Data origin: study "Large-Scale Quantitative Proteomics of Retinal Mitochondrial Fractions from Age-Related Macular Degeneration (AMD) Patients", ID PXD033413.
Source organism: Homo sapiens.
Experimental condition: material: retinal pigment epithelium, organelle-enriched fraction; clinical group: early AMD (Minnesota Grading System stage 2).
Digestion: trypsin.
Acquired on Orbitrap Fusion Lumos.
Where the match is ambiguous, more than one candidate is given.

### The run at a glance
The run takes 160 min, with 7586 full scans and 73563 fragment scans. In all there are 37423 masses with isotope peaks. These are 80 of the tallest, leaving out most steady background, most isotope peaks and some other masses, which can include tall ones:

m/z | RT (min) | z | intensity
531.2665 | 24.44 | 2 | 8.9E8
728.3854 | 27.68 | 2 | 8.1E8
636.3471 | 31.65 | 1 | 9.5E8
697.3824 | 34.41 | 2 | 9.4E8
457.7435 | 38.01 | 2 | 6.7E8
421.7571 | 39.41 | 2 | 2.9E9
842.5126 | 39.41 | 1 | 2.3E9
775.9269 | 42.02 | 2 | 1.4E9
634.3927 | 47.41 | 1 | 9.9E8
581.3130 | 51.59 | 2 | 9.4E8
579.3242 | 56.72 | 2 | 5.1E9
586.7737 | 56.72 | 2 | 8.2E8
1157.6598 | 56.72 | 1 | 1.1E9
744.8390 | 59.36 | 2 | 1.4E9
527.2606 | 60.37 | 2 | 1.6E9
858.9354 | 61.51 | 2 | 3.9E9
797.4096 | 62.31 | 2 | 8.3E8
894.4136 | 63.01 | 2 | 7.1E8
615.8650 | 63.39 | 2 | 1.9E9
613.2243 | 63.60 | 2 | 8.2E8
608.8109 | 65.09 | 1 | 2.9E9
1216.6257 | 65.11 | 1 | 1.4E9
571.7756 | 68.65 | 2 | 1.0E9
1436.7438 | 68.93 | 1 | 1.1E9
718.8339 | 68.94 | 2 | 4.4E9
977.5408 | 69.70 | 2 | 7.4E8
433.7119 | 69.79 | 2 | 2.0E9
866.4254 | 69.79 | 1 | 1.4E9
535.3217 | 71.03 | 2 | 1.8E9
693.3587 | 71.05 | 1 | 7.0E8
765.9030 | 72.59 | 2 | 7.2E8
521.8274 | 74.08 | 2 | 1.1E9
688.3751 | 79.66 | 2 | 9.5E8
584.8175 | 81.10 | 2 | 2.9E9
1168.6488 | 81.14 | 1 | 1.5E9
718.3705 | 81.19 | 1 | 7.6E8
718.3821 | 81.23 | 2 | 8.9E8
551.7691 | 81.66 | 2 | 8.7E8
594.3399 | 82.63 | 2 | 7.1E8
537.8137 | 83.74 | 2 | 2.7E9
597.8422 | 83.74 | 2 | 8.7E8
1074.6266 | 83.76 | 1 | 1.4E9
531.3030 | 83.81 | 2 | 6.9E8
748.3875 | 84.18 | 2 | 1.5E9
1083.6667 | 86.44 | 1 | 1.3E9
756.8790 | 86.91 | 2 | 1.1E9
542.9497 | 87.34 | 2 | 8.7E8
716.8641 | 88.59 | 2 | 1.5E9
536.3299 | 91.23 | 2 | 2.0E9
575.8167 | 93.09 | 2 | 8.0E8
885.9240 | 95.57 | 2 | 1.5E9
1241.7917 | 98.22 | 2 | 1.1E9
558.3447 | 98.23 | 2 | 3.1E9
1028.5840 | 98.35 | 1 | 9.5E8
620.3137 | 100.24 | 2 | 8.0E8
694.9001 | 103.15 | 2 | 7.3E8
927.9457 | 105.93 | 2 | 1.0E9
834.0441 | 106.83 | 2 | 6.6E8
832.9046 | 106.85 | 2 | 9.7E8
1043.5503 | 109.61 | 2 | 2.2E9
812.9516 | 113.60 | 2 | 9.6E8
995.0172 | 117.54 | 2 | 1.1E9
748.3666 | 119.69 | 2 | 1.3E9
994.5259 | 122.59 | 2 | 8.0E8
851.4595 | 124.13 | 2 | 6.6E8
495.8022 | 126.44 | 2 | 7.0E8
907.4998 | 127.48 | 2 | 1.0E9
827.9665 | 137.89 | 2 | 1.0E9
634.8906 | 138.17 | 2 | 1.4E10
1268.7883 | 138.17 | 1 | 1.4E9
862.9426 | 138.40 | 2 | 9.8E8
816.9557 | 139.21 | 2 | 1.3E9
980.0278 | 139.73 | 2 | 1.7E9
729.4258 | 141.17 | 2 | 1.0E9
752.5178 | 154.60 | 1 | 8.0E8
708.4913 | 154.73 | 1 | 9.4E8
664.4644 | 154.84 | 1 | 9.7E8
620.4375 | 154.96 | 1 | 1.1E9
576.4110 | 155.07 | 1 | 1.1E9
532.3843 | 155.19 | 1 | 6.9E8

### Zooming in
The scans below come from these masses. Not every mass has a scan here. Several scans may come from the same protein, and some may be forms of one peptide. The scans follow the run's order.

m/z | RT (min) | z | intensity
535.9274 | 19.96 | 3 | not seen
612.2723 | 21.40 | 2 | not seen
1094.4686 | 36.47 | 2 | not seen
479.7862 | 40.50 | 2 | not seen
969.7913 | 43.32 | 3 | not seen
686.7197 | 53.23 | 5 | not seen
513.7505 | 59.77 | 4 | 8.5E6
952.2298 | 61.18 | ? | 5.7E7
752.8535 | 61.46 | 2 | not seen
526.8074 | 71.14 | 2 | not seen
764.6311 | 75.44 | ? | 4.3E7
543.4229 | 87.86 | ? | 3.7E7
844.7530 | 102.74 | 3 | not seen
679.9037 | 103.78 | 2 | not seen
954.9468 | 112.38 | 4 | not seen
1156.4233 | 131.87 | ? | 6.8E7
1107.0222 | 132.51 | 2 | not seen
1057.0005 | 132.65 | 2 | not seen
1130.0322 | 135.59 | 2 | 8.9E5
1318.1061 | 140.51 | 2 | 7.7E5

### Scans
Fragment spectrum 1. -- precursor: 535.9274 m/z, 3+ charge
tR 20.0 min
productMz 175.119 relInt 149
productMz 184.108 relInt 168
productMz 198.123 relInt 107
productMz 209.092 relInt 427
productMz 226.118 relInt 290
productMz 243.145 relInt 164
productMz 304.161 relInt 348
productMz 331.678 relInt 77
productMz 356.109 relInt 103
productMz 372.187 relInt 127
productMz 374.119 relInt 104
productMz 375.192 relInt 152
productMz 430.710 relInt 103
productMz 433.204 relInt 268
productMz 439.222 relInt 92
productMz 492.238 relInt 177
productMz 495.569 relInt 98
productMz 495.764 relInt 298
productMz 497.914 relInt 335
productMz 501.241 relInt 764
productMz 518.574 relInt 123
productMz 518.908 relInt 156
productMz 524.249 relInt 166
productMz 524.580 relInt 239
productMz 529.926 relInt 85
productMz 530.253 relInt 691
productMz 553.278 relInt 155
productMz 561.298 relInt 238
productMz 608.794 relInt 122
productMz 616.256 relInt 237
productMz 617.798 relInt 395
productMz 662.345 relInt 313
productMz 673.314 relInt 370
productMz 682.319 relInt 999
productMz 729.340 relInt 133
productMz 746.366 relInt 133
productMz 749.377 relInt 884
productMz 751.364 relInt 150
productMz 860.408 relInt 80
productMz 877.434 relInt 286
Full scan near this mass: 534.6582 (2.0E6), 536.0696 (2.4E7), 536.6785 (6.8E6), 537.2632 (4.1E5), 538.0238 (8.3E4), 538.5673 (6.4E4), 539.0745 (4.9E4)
Interpreted peaks:
175.119 y1
226.118 b2-17
243.145 b2
304.161 y2
331.678 y5^2
356.109 int(EED-18)
372.187 b3
374.119 int(EED)
375.192 y6^2
430.710 y7-17^2
433.204 y3
439.222 y7^2
495.764 y8^2
497.914 y12^3
529.926 precursor-18^3
530.253 precursor-17^3
553.278 y9^2
561.298 y4
608.794 y10-18^2
616.256 b5
617.798 y10^2
662.345 y5
673.314 y11-18^2
682.319 y11^2
729.340 b6
746.366 y12^2
749.377 y6
860.408 y7-17
877.434 y7
Matches:
* NKEEDLQSTKEER - very strong, 99%
From: Endoplasmic reticulum lectin 1 (ERLEC1, Q96DZ1)

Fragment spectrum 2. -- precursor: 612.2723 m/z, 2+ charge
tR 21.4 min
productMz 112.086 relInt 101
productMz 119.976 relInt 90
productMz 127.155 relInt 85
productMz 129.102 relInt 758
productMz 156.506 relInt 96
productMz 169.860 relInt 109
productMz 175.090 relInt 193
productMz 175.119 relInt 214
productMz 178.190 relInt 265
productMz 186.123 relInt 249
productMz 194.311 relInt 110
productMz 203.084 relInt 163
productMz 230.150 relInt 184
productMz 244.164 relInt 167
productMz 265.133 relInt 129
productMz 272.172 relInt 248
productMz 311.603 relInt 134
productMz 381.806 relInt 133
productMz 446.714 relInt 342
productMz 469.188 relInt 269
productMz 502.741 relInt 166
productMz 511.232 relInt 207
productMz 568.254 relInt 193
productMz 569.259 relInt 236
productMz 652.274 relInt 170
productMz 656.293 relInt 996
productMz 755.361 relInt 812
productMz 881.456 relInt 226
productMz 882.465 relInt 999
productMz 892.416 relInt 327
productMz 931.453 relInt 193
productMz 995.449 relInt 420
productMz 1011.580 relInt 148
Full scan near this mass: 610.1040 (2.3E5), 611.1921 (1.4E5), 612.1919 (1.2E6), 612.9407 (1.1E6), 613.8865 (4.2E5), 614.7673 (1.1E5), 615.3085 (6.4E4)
Interpreted peaks:
112.086 imm(R-17)
175.090 a2
175.119 y1
203.084 b2
272.172 y2
446.714 y7^2
469.188 b4
511.232 y8^2
568.254 b5
569.259 y4
656.293 y5
755.361 y6
892.416 y7
Matches:
* MAEHVSC[Carbamidomethyl]HPR - very strong, 99%
From: Lysophosphatidic acid receptor 2 (LPAR2, Q9HBW0)

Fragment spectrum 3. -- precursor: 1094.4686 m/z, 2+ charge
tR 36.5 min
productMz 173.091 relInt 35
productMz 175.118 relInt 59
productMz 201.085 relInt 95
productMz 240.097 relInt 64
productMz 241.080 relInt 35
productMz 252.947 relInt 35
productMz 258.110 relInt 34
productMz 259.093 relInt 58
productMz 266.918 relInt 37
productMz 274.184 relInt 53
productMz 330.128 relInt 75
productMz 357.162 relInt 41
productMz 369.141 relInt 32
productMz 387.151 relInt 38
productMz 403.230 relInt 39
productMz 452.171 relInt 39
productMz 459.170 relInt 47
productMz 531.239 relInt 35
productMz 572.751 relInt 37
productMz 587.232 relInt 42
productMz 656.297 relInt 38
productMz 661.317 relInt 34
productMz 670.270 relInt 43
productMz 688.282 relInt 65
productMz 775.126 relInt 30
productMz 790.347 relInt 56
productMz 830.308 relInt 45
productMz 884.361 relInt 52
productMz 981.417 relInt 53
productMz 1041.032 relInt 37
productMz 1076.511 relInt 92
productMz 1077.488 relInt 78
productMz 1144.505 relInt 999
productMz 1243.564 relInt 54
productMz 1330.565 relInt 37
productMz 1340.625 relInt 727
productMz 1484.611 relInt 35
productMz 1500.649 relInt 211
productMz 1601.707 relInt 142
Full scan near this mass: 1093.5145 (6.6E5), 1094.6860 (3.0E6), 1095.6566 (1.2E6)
Interpreted peaks:
173.091 a2
175.118 y1
201.085 b2
241.080 int(EE-18)
259.093 int(EE)
274.184 y2
330.128 b3
369.141 int(EEQ-18)
387.151 int(EEQ)
403.230 y3
459.170 b4
572.751 y9^2
587.232 b5
661.317 y5
670.270 b6-18
688.282 b6
790.347 y6
830.308 b7-18
1144.505 y9
1243.564 y10
1340.625 y11
1500.649 y12
1601.707 y13
Matches:
* AEEEQTC[Carbamidomethyl]PVPQEEEEEVR - very strong, 99%
From: Adiponectin receptor protein 1 (ADIPOR1, Q96A54)

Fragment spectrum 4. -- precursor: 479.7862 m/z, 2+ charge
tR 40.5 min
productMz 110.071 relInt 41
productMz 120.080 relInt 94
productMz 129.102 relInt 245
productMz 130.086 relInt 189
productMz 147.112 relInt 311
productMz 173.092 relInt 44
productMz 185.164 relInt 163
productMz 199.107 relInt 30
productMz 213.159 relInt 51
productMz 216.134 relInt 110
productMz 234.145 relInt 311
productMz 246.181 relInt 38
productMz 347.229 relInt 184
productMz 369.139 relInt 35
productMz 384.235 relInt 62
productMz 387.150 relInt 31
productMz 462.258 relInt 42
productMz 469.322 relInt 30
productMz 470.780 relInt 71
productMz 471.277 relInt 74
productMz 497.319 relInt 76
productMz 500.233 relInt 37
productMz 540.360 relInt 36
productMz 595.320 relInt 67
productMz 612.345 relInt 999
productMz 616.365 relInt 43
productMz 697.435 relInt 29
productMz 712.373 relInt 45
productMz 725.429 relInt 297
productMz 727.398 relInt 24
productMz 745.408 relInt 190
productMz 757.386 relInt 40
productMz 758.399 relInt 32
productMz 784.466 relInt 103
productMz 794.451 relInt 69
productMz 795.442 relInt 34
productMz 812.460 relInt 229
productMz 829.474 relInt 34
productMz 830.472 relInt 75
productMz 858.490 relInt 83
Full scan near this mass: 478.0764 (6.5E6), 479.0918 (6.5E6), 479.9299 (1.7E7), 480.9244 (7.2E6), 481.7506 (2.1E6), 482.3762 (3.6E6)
Interpreted peaks:
129.102 y1-18
130.086 y1-17
147.112 y1
216.134 y2-18
234.145 y2
347.229 y3
384.235 b3
462.258 y4
469.322 a4
470.780 precursor-18^2
471.277 precursor-17^2
497.319 b4
595.320 b5-17
612.345 b5
697.435 a6
725.429 b6
784.466 a7
794.451 b7-18
795.442 b7-17
812.460 b7
Matches:
* RNLLDLSK - very strong, 99%
From: 5,6-dihydroxyindole-2-carboxylic acid oxidase (TYRP1, P17643)

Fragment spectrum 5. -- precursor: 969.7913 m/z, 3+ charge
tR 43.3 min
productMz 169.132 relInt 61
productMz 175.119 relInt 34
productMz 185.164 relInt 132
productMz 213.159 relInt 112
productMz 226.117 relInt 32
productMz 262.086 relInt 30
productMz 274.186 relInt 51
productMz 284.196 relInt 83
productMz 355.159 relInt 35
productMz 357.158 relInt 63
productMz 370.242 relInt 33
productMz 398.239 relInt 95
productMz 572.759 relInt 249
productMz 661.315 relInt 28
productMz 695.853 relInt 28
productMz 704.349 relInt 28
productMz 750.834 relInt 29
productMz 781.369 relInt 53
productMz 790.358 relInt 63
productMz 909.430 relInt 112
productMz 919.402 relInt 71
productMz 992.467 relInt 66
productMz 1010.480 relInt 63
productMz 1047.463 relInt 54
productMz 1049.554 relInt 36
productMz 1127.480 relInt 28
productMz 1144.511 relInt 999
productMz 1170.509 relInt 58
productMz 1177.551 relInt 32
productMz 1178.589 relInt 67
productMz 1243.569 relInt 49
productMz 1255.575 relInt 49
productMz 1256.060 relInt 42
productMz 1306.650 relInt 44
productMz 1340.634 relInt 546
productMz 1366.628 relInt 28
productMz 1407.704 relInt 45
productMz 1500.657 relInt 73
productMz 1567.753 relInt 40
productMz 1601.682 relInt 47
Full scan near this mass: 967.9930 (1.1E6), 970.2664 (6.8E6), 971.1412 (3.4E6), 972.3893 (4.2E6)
Against scan 3, the neutral mass is about 719.43 Da heavier. Recurring here: that scan's y2, y5, y6, y9, y9^2, y10, y11 and y12. Moved by the same mass: scan 3's b3 to 1049.554 (b10 here), b4 to 1178.589 (b11 here), b5 to 1306.650 (b12 here), b6 to 1407.704 (b13 here).
Interpreted peaks:
175.119 y1
185.164 a2
213.159 b2
226.117 int(PQ)
262.086 int(TC[Carbamidomethyl])
274.186 y2
284.196 b3
355.159 int(PQE)
357.158 int(C[Carbamidomethyl]PV)
370.242 a4
398.239 b4
572.759 y9^2
661.315 y5
695.853 b13-17^2
704.349 b13^2
750.834 y12^2
790.358 y6
919.402 y7
1047.463 y8
1049.554 b10
1127.480 y9-17
1144.511 y9
1178.589 b11
1243.569 y10
1255.575 y21^2
1306.650 b12
1340.634 y11
1407.704 b13
1500.657 y12
1567.753 b14
Matches:
* VIANPPKAEEEQTC[Carbamidomethyl]PVPQEEEEEVR - very strong, 99%
From: Adiponectin receptor protein 1 (ADIPOR1, Q96A54)

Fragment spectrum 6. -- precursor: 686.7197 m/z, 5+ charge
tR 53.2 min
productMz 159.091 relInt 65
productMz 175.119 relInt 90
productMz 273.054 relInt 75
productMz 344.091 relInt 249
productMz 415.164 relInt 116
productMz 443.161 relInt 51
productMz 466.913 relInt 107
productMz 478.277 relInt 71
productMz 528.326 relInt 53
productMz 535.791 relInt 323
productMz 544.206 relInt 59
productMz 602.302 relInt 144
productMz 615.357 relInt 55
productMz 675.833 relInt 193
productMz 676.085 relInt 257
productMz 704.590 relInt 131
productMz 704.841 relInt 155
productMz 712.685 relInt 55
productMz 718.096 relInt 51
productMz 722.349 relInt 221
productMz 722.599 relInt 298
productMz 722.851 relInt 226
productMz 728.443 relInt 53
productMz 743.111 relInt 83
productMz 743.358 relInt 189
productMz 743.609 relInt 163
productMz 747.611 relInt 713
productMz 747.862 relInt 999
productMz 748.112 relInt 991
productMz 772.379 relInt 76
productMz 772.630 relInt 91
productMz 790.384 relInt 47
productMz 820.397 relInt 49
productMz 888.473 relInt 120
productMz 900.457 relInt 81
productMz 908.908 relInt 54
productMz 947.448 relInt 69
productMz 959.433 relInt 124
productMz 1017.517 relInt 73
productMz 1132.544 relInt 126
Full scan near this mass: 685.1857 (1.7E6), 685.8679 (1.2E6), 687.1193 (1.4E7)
Interpreted peaks:
159.091 imm(W)
175.119 y1
273.054 b2
344.091 b3
415.164 a4
443.161 b4
466.913 y11^3
478.277 y7^2
535.791 y8^2
544.206 b5
712.685 y17^3
947.448 y15-17^2
Matches:
* C[Pyro-carbamidomethyl]EAVTADSRPHSPQYPHDGRDDREVWPLR - weak, 40%
From: 5,6-dihydroxyindole-2-carboxylic acid oxidase (TYRP1, P17643), if the peptide is right

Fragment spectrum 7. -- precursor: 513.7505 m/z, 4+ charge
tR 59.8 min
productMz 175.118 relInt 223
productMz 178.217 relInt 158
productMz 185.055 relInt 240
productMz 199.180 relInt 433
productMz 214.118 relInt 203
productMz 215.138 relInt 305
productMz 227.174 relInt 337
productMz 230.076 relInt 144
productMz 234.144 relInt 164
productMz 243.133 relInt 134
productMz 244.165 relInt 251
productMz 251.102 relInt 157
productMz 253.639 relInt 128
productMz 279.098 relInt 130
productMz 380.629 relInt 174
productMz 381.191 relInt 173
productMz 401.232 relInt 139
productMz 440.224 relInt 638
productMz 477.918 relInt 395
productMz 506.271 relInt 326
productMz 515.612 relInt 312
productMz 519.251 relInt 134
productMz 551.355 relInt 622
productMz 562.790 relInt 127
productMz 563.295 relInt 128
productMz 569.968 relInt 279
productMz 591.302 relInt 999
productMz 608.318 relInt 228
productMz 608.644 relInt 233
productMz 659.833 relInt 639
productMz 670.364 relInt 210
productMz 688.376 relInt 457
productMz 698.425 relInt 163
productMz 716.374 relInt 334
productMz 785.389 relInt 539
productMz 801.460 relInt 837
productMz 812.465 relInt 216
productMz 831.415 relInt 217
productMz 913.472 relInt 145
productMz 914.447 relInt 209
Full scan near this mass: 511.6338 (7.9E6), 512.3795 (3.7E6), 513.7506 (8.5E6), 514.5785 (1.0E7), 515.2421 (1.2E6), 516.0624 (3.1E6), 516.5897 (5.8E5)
Interpreted peaks:
175.118 y1
199.180 int(LL-28)
227.174 int(LL)
230.076 b2
251.102 int(DY-28)
253.639 y4^2
279.098 int(DY)
440.224 y11^3
477.918 y12^3
506.271 y4
515.612 y13^3
562.790 y9^2
563.295 y9^2 isotope
569.968 y14^3
591.302 y10^2
659.833 y11^2
716.374 y12^2
831.415 y7
Matches:
* DNDYLLHGHRPPMPSFR - very strong, 99%
From: Adiponectin receptor protein 1 (ADIPOR1, Q96A54)

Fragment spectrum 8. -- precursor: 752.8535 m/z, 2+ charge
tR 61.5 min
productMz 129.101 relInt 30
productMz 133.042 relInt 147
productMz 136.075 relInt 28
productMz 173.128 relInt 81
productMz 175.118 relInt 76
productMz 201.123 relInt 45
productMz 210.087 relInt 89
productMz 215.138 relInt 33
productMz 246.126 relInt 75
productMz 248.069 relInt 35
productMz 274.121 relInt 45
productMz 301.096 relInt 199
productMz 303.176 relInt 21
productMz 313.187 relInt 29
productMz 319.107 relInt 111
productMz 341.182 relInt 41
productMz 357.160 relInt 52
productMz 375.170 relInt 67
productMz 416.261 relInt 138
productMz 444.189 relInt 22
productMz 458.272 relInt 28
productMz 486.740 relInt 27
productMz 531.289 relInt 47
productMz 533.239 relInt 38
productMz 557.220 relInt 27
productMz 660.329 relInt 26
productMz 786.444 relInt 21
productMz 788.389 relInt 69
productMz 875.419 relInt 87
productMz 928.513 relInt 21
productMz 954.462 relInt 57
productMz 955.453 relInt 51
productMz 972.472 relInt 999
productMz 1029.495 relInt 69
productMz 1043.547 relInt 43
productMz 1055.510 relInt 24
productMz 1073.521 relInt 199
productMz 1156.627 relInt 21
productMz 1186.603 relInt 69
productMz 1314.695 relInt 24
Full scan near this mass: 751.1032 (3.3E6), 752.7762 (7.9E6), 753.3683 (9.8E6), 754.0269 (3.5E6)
Interpreted peaks:
133.042 imm(C(cam))
175.118 y1
215.138 int(LT)
246.126 int(C[Carbamidomethyl]L-28)
248.069 int(SC[Carbamidomethyl])
274.121 int(C[Carbamidomethyl]L)
301.096 b3-18
303.176 y2
319.107 b3
357.160 int(C[Carbamidomethyl]LT-18)
375.170 int(C[Carbamidomethyl]LT)
416.261 y3
486.740 y9^2
531.289 y4
533.239 b5
557.220 int(PSGAED)
660.329 y5
788.389 y7
875.419 y8
954.462 y9-18
955.453 y9-17
972.472 y9
1055.510 y10-18
1073.521 y10
1186.603 y11
Matches:
* ASC[Carbamidomethyl]LTPSGAEDLQR - very strong, 99%
From: Retinol dehydrogenase 5 (RDH5, Q92781)

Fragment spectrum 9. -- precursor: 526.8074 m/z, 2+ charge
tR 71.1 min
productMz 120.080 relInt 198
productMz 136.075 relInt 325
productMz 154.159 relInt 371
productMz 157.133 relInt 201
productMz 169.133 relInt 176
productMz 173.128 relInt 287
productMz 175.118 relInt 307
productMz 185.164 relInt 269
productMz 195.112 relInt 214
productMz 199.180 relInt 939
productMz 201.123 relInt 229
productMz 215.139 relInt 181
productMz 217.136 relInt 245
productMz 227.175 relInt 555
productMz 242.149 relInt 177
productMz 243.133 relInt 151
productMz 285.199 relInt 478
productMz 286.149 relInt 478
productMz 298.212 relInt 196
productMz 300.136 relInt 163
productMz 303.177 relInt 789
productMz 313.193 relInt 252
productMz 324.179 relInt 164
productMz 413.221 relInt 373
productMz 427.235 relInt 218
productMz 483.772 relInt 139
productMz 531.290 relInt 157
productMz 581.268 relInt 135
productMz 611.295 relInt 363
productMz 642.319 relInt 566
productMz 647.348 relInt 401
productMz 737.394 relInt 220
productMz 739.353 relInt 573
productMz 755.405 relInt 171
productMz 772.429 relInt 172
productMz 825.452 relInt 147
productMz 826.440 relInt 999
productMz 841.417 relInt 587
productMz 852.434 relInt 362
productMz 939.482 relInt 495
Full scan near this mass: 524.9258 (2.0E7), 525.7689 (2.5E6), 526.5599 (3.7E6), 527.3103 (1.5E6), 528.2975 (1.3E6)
Interpreted peaks:
175.118 y1
199.180 a2
227.175 b2
286.149 y2-17
298.212 b3
303.177 y2
531.290 y4
642.319 y5
737.394 y6-18
755.405 y6
826.440 y7
Matches:
* LLALQ[Ammonia-loss]LDQR - moderate, 75%
From: Retinol dehydrogenase 5 (RDH5, Q92781), if the peptide is right

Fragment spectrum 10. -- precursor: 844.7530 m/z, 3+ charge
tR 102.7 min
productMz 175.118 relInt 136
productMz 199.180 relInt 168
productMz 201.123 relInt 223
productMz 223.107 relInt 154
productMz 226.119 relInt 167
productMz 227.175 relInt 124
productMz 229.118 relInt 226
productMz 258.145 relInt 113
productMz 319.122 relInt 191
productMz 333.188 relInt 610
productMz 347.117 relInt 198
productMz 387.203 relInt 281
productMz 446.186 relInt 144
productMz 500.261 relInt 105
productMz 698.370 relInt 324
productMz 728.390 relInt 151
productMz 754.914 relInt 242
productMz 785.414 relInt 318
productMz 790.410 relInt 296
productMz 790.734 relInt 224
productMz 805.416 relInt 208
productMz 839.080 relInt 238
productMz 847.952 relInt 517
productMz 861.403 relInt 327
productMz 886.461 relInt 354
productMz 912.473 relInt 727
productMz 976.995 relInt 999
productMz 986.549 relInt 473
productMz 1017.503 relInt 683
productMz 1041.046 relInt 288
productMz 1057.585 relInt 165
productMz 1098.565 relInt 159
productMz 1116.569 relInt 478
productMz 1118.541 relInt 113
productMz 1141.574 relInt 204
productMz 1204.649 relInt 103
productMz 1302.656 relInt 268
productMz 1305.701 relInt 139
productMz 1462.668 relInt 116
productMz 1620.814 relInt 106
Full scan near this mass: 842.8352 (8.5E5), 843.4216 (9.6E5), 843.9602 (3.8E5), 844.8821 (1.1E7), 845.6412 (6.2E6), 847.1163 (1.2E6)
Interpreted peaks:
175.118 y1
201.123 int(IS)
223.107 a2
258.145 int(KE)
333.188 y3
387.203 int(WIS)
698.370 y12^2
754.914 y13^2
805.416 y7
839.080 precursor-17^3
847.952 y14^2
912.473 y15^2
976.995 y16^2
1041.046 y17^2
1141.574 y19^2
Matches:
* YSSNKEEWISLAYRPFLDASR - very strong, 99%
From: Alpha-1,2-mannosyltransferase ALG9 (ALG9, Q9H6U8)
Apparently also in the isolation window: VETGVLKPGM[Oxidation]VVTFAPVNVTTEVK [z=3] - b2 229.118, y9 986.549, y10 1057.585, y11 1204.649, y12 1305.701

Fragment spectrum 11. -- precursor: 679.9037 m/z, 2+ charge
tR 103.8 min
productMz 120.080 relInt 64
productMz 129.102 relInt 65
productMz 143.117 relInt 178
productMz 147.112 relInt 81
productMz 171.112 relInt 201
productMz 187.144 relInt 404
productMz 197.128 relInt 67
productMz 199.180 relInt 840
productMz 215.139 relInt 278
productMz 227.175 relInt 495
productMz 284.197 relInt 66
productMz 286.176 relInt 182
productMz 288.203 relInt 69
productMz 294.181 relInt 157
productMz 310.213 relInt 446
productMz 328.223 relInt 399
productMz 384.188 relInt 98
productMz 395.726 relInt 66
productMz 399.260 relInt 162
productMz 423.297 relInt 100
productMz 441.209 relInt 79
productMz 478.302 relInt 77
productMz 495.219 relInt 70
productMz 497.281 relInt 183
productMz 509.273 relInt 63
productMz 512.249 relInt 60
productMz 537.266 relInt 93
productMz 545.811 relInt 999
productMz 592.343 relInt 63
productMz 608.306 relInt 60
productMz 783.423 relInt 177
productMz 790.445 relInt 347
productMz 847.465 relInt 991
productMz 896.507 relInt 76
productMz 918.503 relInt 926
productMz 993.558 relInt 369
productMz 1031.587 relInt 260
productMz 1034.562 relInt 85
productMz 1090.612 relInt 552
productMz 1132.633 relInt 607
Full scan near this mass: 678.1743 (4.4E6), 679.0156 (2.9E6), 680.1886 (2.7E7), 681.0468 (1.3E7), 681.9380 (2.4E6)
Interpreted peaks:
120.080 imm(F)
129.102 y1-18
147.112 y1
187.144 int(IT-28)
197.128 int(IT-18)
199.180 a2
215.139 int(IT)
227.175 b2
286.176 int(TLA)
294.181 y2
310.213 b3-18
328.223 b3
384.188 int(PTNA)
395.726 y7^2
399.260 int(ITLA)
423.297 b4-18
478.302 y4
592.343 y5
790.445 y7
847.465 y8
918.503 y9
1031.587 y10
1132.633 y11
Matches:
* IITLAGPTNAIFK - very strong, 99%
From: Poly(rC)-binding protein 2 (PCBP2, Q15366)
Apparently also in the isolation window: AVVPPISLSTTFK [z=2] - b2 171.112, y7 783.423, y8 896.507, y9 993.558, y10 1090.612

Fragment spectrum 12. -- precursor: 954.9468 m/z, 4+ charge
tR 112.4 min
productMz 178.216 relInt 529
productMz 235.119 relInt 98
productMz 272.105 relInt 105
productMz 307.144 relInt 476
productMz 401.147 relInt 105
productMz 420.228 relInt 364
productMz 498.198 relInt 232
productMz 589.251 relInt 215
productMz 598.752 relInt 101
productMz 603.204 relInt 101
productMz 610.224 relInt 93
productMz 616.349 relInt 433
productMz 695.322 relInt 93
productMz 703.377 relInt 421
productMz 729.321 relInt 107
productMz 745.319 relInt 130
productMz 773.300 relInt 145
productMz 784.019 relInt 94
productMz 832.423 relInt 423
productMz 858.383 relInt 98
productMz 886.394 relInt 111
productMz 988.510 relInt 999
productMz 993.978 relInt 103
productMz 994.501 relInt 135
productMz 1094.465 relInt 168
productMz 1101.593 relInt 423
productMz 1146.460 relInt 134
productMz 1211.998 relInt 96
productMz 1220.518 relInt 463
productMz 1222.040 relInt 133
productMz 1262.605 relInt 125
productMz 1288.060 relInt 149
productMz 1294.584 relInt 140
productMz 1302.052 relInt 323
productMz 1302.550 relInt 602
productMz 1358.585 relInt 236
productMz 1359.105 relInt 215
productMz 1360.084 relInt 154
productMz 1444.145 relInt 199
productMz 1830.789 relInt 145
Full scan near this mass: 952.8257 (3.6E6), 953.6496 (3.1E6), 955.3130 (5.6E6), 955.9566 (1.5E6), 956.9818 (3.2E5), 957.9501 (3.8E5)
Interpreted peaks:
235.119 int(PH)
272.105 b2
307.144 y2
401.147 b3
420.228 y3
498.198 b9^2
589.251 b11-18^2
603.204 b5
616.349 y5
703.377 y6
729.321 b13^2
773.300 int(PHSC[Carbamidomethyl]QY)
832.423 y7
988.510 y9
993.978 y17^2
1094.465 b10
1101.593 y10
1211.998 b21-17^2
1220.518 b21^2
1294.584 b12
1302.052 b22^2
1302.550 b22^2 isotope
1358.585 b23^2
1830.789 b16
Matches:
* C[Pyro-carbamidomethyl]KESDSPHAVTVYMLEPHSC[Carbamidomethyl]QYILGVESPVIC[Carbamidomethyl]K - moderate, 75%
From: Endoplasmic reticulum lectin 1 (ERLEC1, Q96DZ1), if the peptide is right

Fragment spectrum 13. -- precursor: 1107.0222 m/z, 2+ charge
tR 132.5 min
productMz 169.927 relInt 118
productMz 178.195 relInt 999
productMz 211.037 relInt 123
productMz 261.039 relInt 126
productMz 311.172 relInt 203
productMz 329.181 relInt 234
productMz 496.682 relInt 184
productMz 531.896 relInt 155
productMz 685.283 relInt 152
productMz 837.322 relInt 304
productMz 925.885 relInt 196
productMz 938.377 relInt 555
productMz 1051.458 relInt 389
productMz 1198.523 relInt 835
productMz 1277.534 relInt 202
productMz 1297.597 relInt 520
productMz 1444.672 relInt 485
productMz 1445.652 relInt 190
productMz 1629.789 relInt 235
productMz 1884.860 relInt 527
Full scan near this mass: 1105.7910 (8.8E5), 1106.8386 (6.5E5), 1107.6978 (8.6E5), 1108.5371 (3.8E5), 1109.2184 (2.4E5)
Interpreted peaks:
311.172 b3-18
329.181 b3
837.322 y8
938.377 y9
1051.458 y10
1198.523 y11
1297.597 y12
1444.672 y13
1884.860 y18
Matches:
* QSLPASNAFVFITGC[Carbamidomethyl]D[Dehydrated]SGFGR - very weak, 30%
* QSLPASNAFVFITGC[Carbamidomethyl]DS[Dehydrated]GFGR - very weak, 5%
The doubt is over which residue is modified.
From: Retinol dehydrogenase 5 (RDH5, Q92781), if the peptide is right

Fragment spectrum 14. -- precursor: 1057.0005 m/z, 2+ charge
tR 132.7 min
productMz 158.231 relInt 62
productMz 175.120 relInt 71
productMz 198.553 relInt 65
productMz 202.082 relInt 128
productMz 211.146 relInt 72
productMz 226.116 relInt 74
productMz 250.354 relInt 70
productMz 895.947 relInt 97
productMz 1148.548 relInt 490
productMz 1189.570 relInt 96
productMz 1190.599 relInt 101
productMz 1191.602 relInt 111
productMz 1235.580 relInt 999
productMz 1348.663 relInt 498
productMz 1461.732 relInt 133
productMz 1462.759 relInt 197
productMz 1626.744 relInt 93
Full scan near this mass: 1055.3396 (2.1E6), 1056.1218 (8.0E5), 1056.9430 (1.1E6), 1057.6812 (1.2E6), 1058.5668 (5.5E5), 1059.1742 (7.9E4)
Interpreted peaks:
175.120 y1
202.082 b2
1148.548 y9
1235.580 y10
1348.663 y11
Matches:
* SNFDSTLISPNS[Formyl]VFSQWR - very weak, 20%
* SNFDSTLISPNSVFS[Formyl]QWR - very weak, 20%
The doubt is over which residue is modified.
From: 5,6-dihydroxyindole-2-carboxylic acid oxidase (TYRP1, P17643), if the peptide is right

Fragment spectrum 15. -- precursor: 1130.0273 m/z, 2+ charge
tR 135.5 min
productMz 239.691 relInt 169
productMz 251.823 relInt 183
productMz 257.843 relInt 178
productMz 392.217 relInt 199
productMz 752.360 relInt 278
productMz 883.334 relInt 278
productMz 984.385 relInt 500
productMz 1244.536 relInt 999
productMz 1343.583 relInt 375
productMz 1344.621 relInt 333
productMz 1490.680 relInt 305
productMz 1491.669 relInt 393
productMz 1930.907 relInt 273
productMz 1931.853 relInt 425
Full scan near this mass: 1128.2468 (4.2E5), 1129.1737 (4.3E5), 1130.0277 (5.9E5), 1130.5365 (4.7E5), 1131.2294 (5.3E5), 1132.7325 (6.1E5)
Interpreted peaks:
752.360 b8-17
883.334 y8
984.385 y9
1244.536 y11
1343.583 y12
1490.680 y13
1930.907 y18
Matches:
* QSLPASNAFVFITGC[Carbamidomethyl]DS[Formyl]GFGR - very weak, 35%
From: Retinol dehydrogenase 5 (RDH5, Q92781), if the peptide is right

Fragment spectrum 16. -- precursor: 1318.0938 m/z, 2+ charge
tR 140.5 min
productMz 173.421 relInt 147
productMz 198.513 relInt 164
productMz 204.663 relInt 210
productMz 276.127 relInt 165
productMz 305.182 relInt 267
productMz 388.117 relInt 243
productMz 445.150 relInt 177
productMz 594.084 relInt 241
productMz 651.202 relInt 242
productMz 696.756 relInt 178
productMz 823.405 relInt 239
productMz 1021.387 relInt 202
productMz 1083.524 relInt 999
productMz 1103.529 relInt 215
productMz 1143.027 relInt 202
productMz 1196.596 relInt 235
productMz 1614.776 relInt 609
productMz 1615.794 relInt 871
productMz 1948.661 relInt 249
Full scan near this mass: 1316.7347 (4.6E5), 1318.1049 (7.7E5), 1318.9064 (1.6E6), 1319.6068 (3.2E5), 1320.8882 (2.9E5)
Interpreted peaks:
305.182 y3
651.202 b5
823.405 y7
1021.387 b8
1083.524 y9
1196.596 y10
1614.776 y14
Matches:
* DMQEM[Oxidation]LQEPSFSLPYWNFATGK - weak, 45%
* DM[Oxidation]QEMLQEPSFSLPYWNFATGK - weak, 40%
The doubt is over which residue is modified.
From: 5,6-dihydroxyindole-2-carboxylic acid oxidase (TYRP1, P17643)

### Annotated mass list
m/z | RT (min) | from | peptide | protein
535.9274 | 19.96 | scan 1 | NKEEDLQSTKEER | ERLEC1
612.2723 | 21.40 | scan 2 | MAEHVSC[Carbamidomethyl]HPR | LPAR2
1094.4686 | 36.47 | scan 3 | AEEEQTC[Carbamidomethyl]PVPQEEEEEVR | ADIPOR1
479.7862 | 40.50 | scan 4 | RNLLDLSK | TYRP1
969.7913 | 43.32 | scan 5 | VIANPPKAEEEQTC[Carbamidomethyl]PVPQEEEEEVR | ADIPOR1
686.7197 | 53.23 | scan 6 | C[Pyro-carbamidomethyl]EAVTADSRPHSPQYPHDGRDDREVWPLR (only a guess) | TYRP1, if the peptide is right
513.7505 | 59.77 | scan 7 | DNDYLLHGHRPPMPSFR | ADIPOR1
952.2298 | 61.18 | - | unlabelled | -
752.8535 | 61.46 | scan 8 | ASC[Carbamidomethyl]LTPSGAEDLQR | RDH5
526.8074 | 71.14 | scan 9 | LLALQ[Ammonia-loss]LDQR (uncertain) | RDH5, if the peptide is right
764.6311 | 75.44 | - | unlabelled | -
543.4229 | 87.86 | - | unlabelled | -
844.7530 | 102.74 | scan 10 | YSSNKEEWISLAYRPFLDASR | ALG9
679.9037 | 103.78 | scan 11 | IITLAGPTNAIFK | PCBP2
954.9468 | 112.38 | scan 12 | C[Pyro-carbamidomethyl]KESDSPHAVTVYMLEPHSC[Carbamidomethyl]QYILGVESPVIC[Carbamidomethyl]K (uncertain) | ERLEC1, if the peptide is right
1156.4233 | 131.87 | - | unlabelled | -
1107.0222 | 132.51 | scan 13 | QSLPASNAFVFITGC[Carbamidomethyl]D[Dehydrated]SGFGR (only a guess) | RDH5, if the peptide is right
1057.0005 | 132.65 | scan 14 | SNFDSTLISPNS[Formyl]VFSQWR (only a guess) | TYRP1, if the peptide is right
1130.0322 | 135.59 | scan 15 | QSLPASNAFVFITGC[Carbamidomethyl]DS[Formyl]GFGR (only a guess) | RDH5, if the peptide is right
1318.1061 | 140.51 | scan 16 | DMQEM[Oxidation]LQEPSFSLPYWNFATGK (site uncertain) | TYRP1

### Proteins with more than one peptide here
- Scans 3, 5 and 7: 3 peptides of Adiponectin receptor protein 1 (ADIPOR1, Q96A54). These scans cover residues 41-65 and 106-122 of its 375 residues.
- Scans 4 and 16: 2 peptides of 5,6-dihydroxyindole-2-carboxylic acid oxidase (TYRP1, P17643). These scans cover residues 131-138 and 234-255 of its 537 residues. Scans 6 and 14 may belong here too.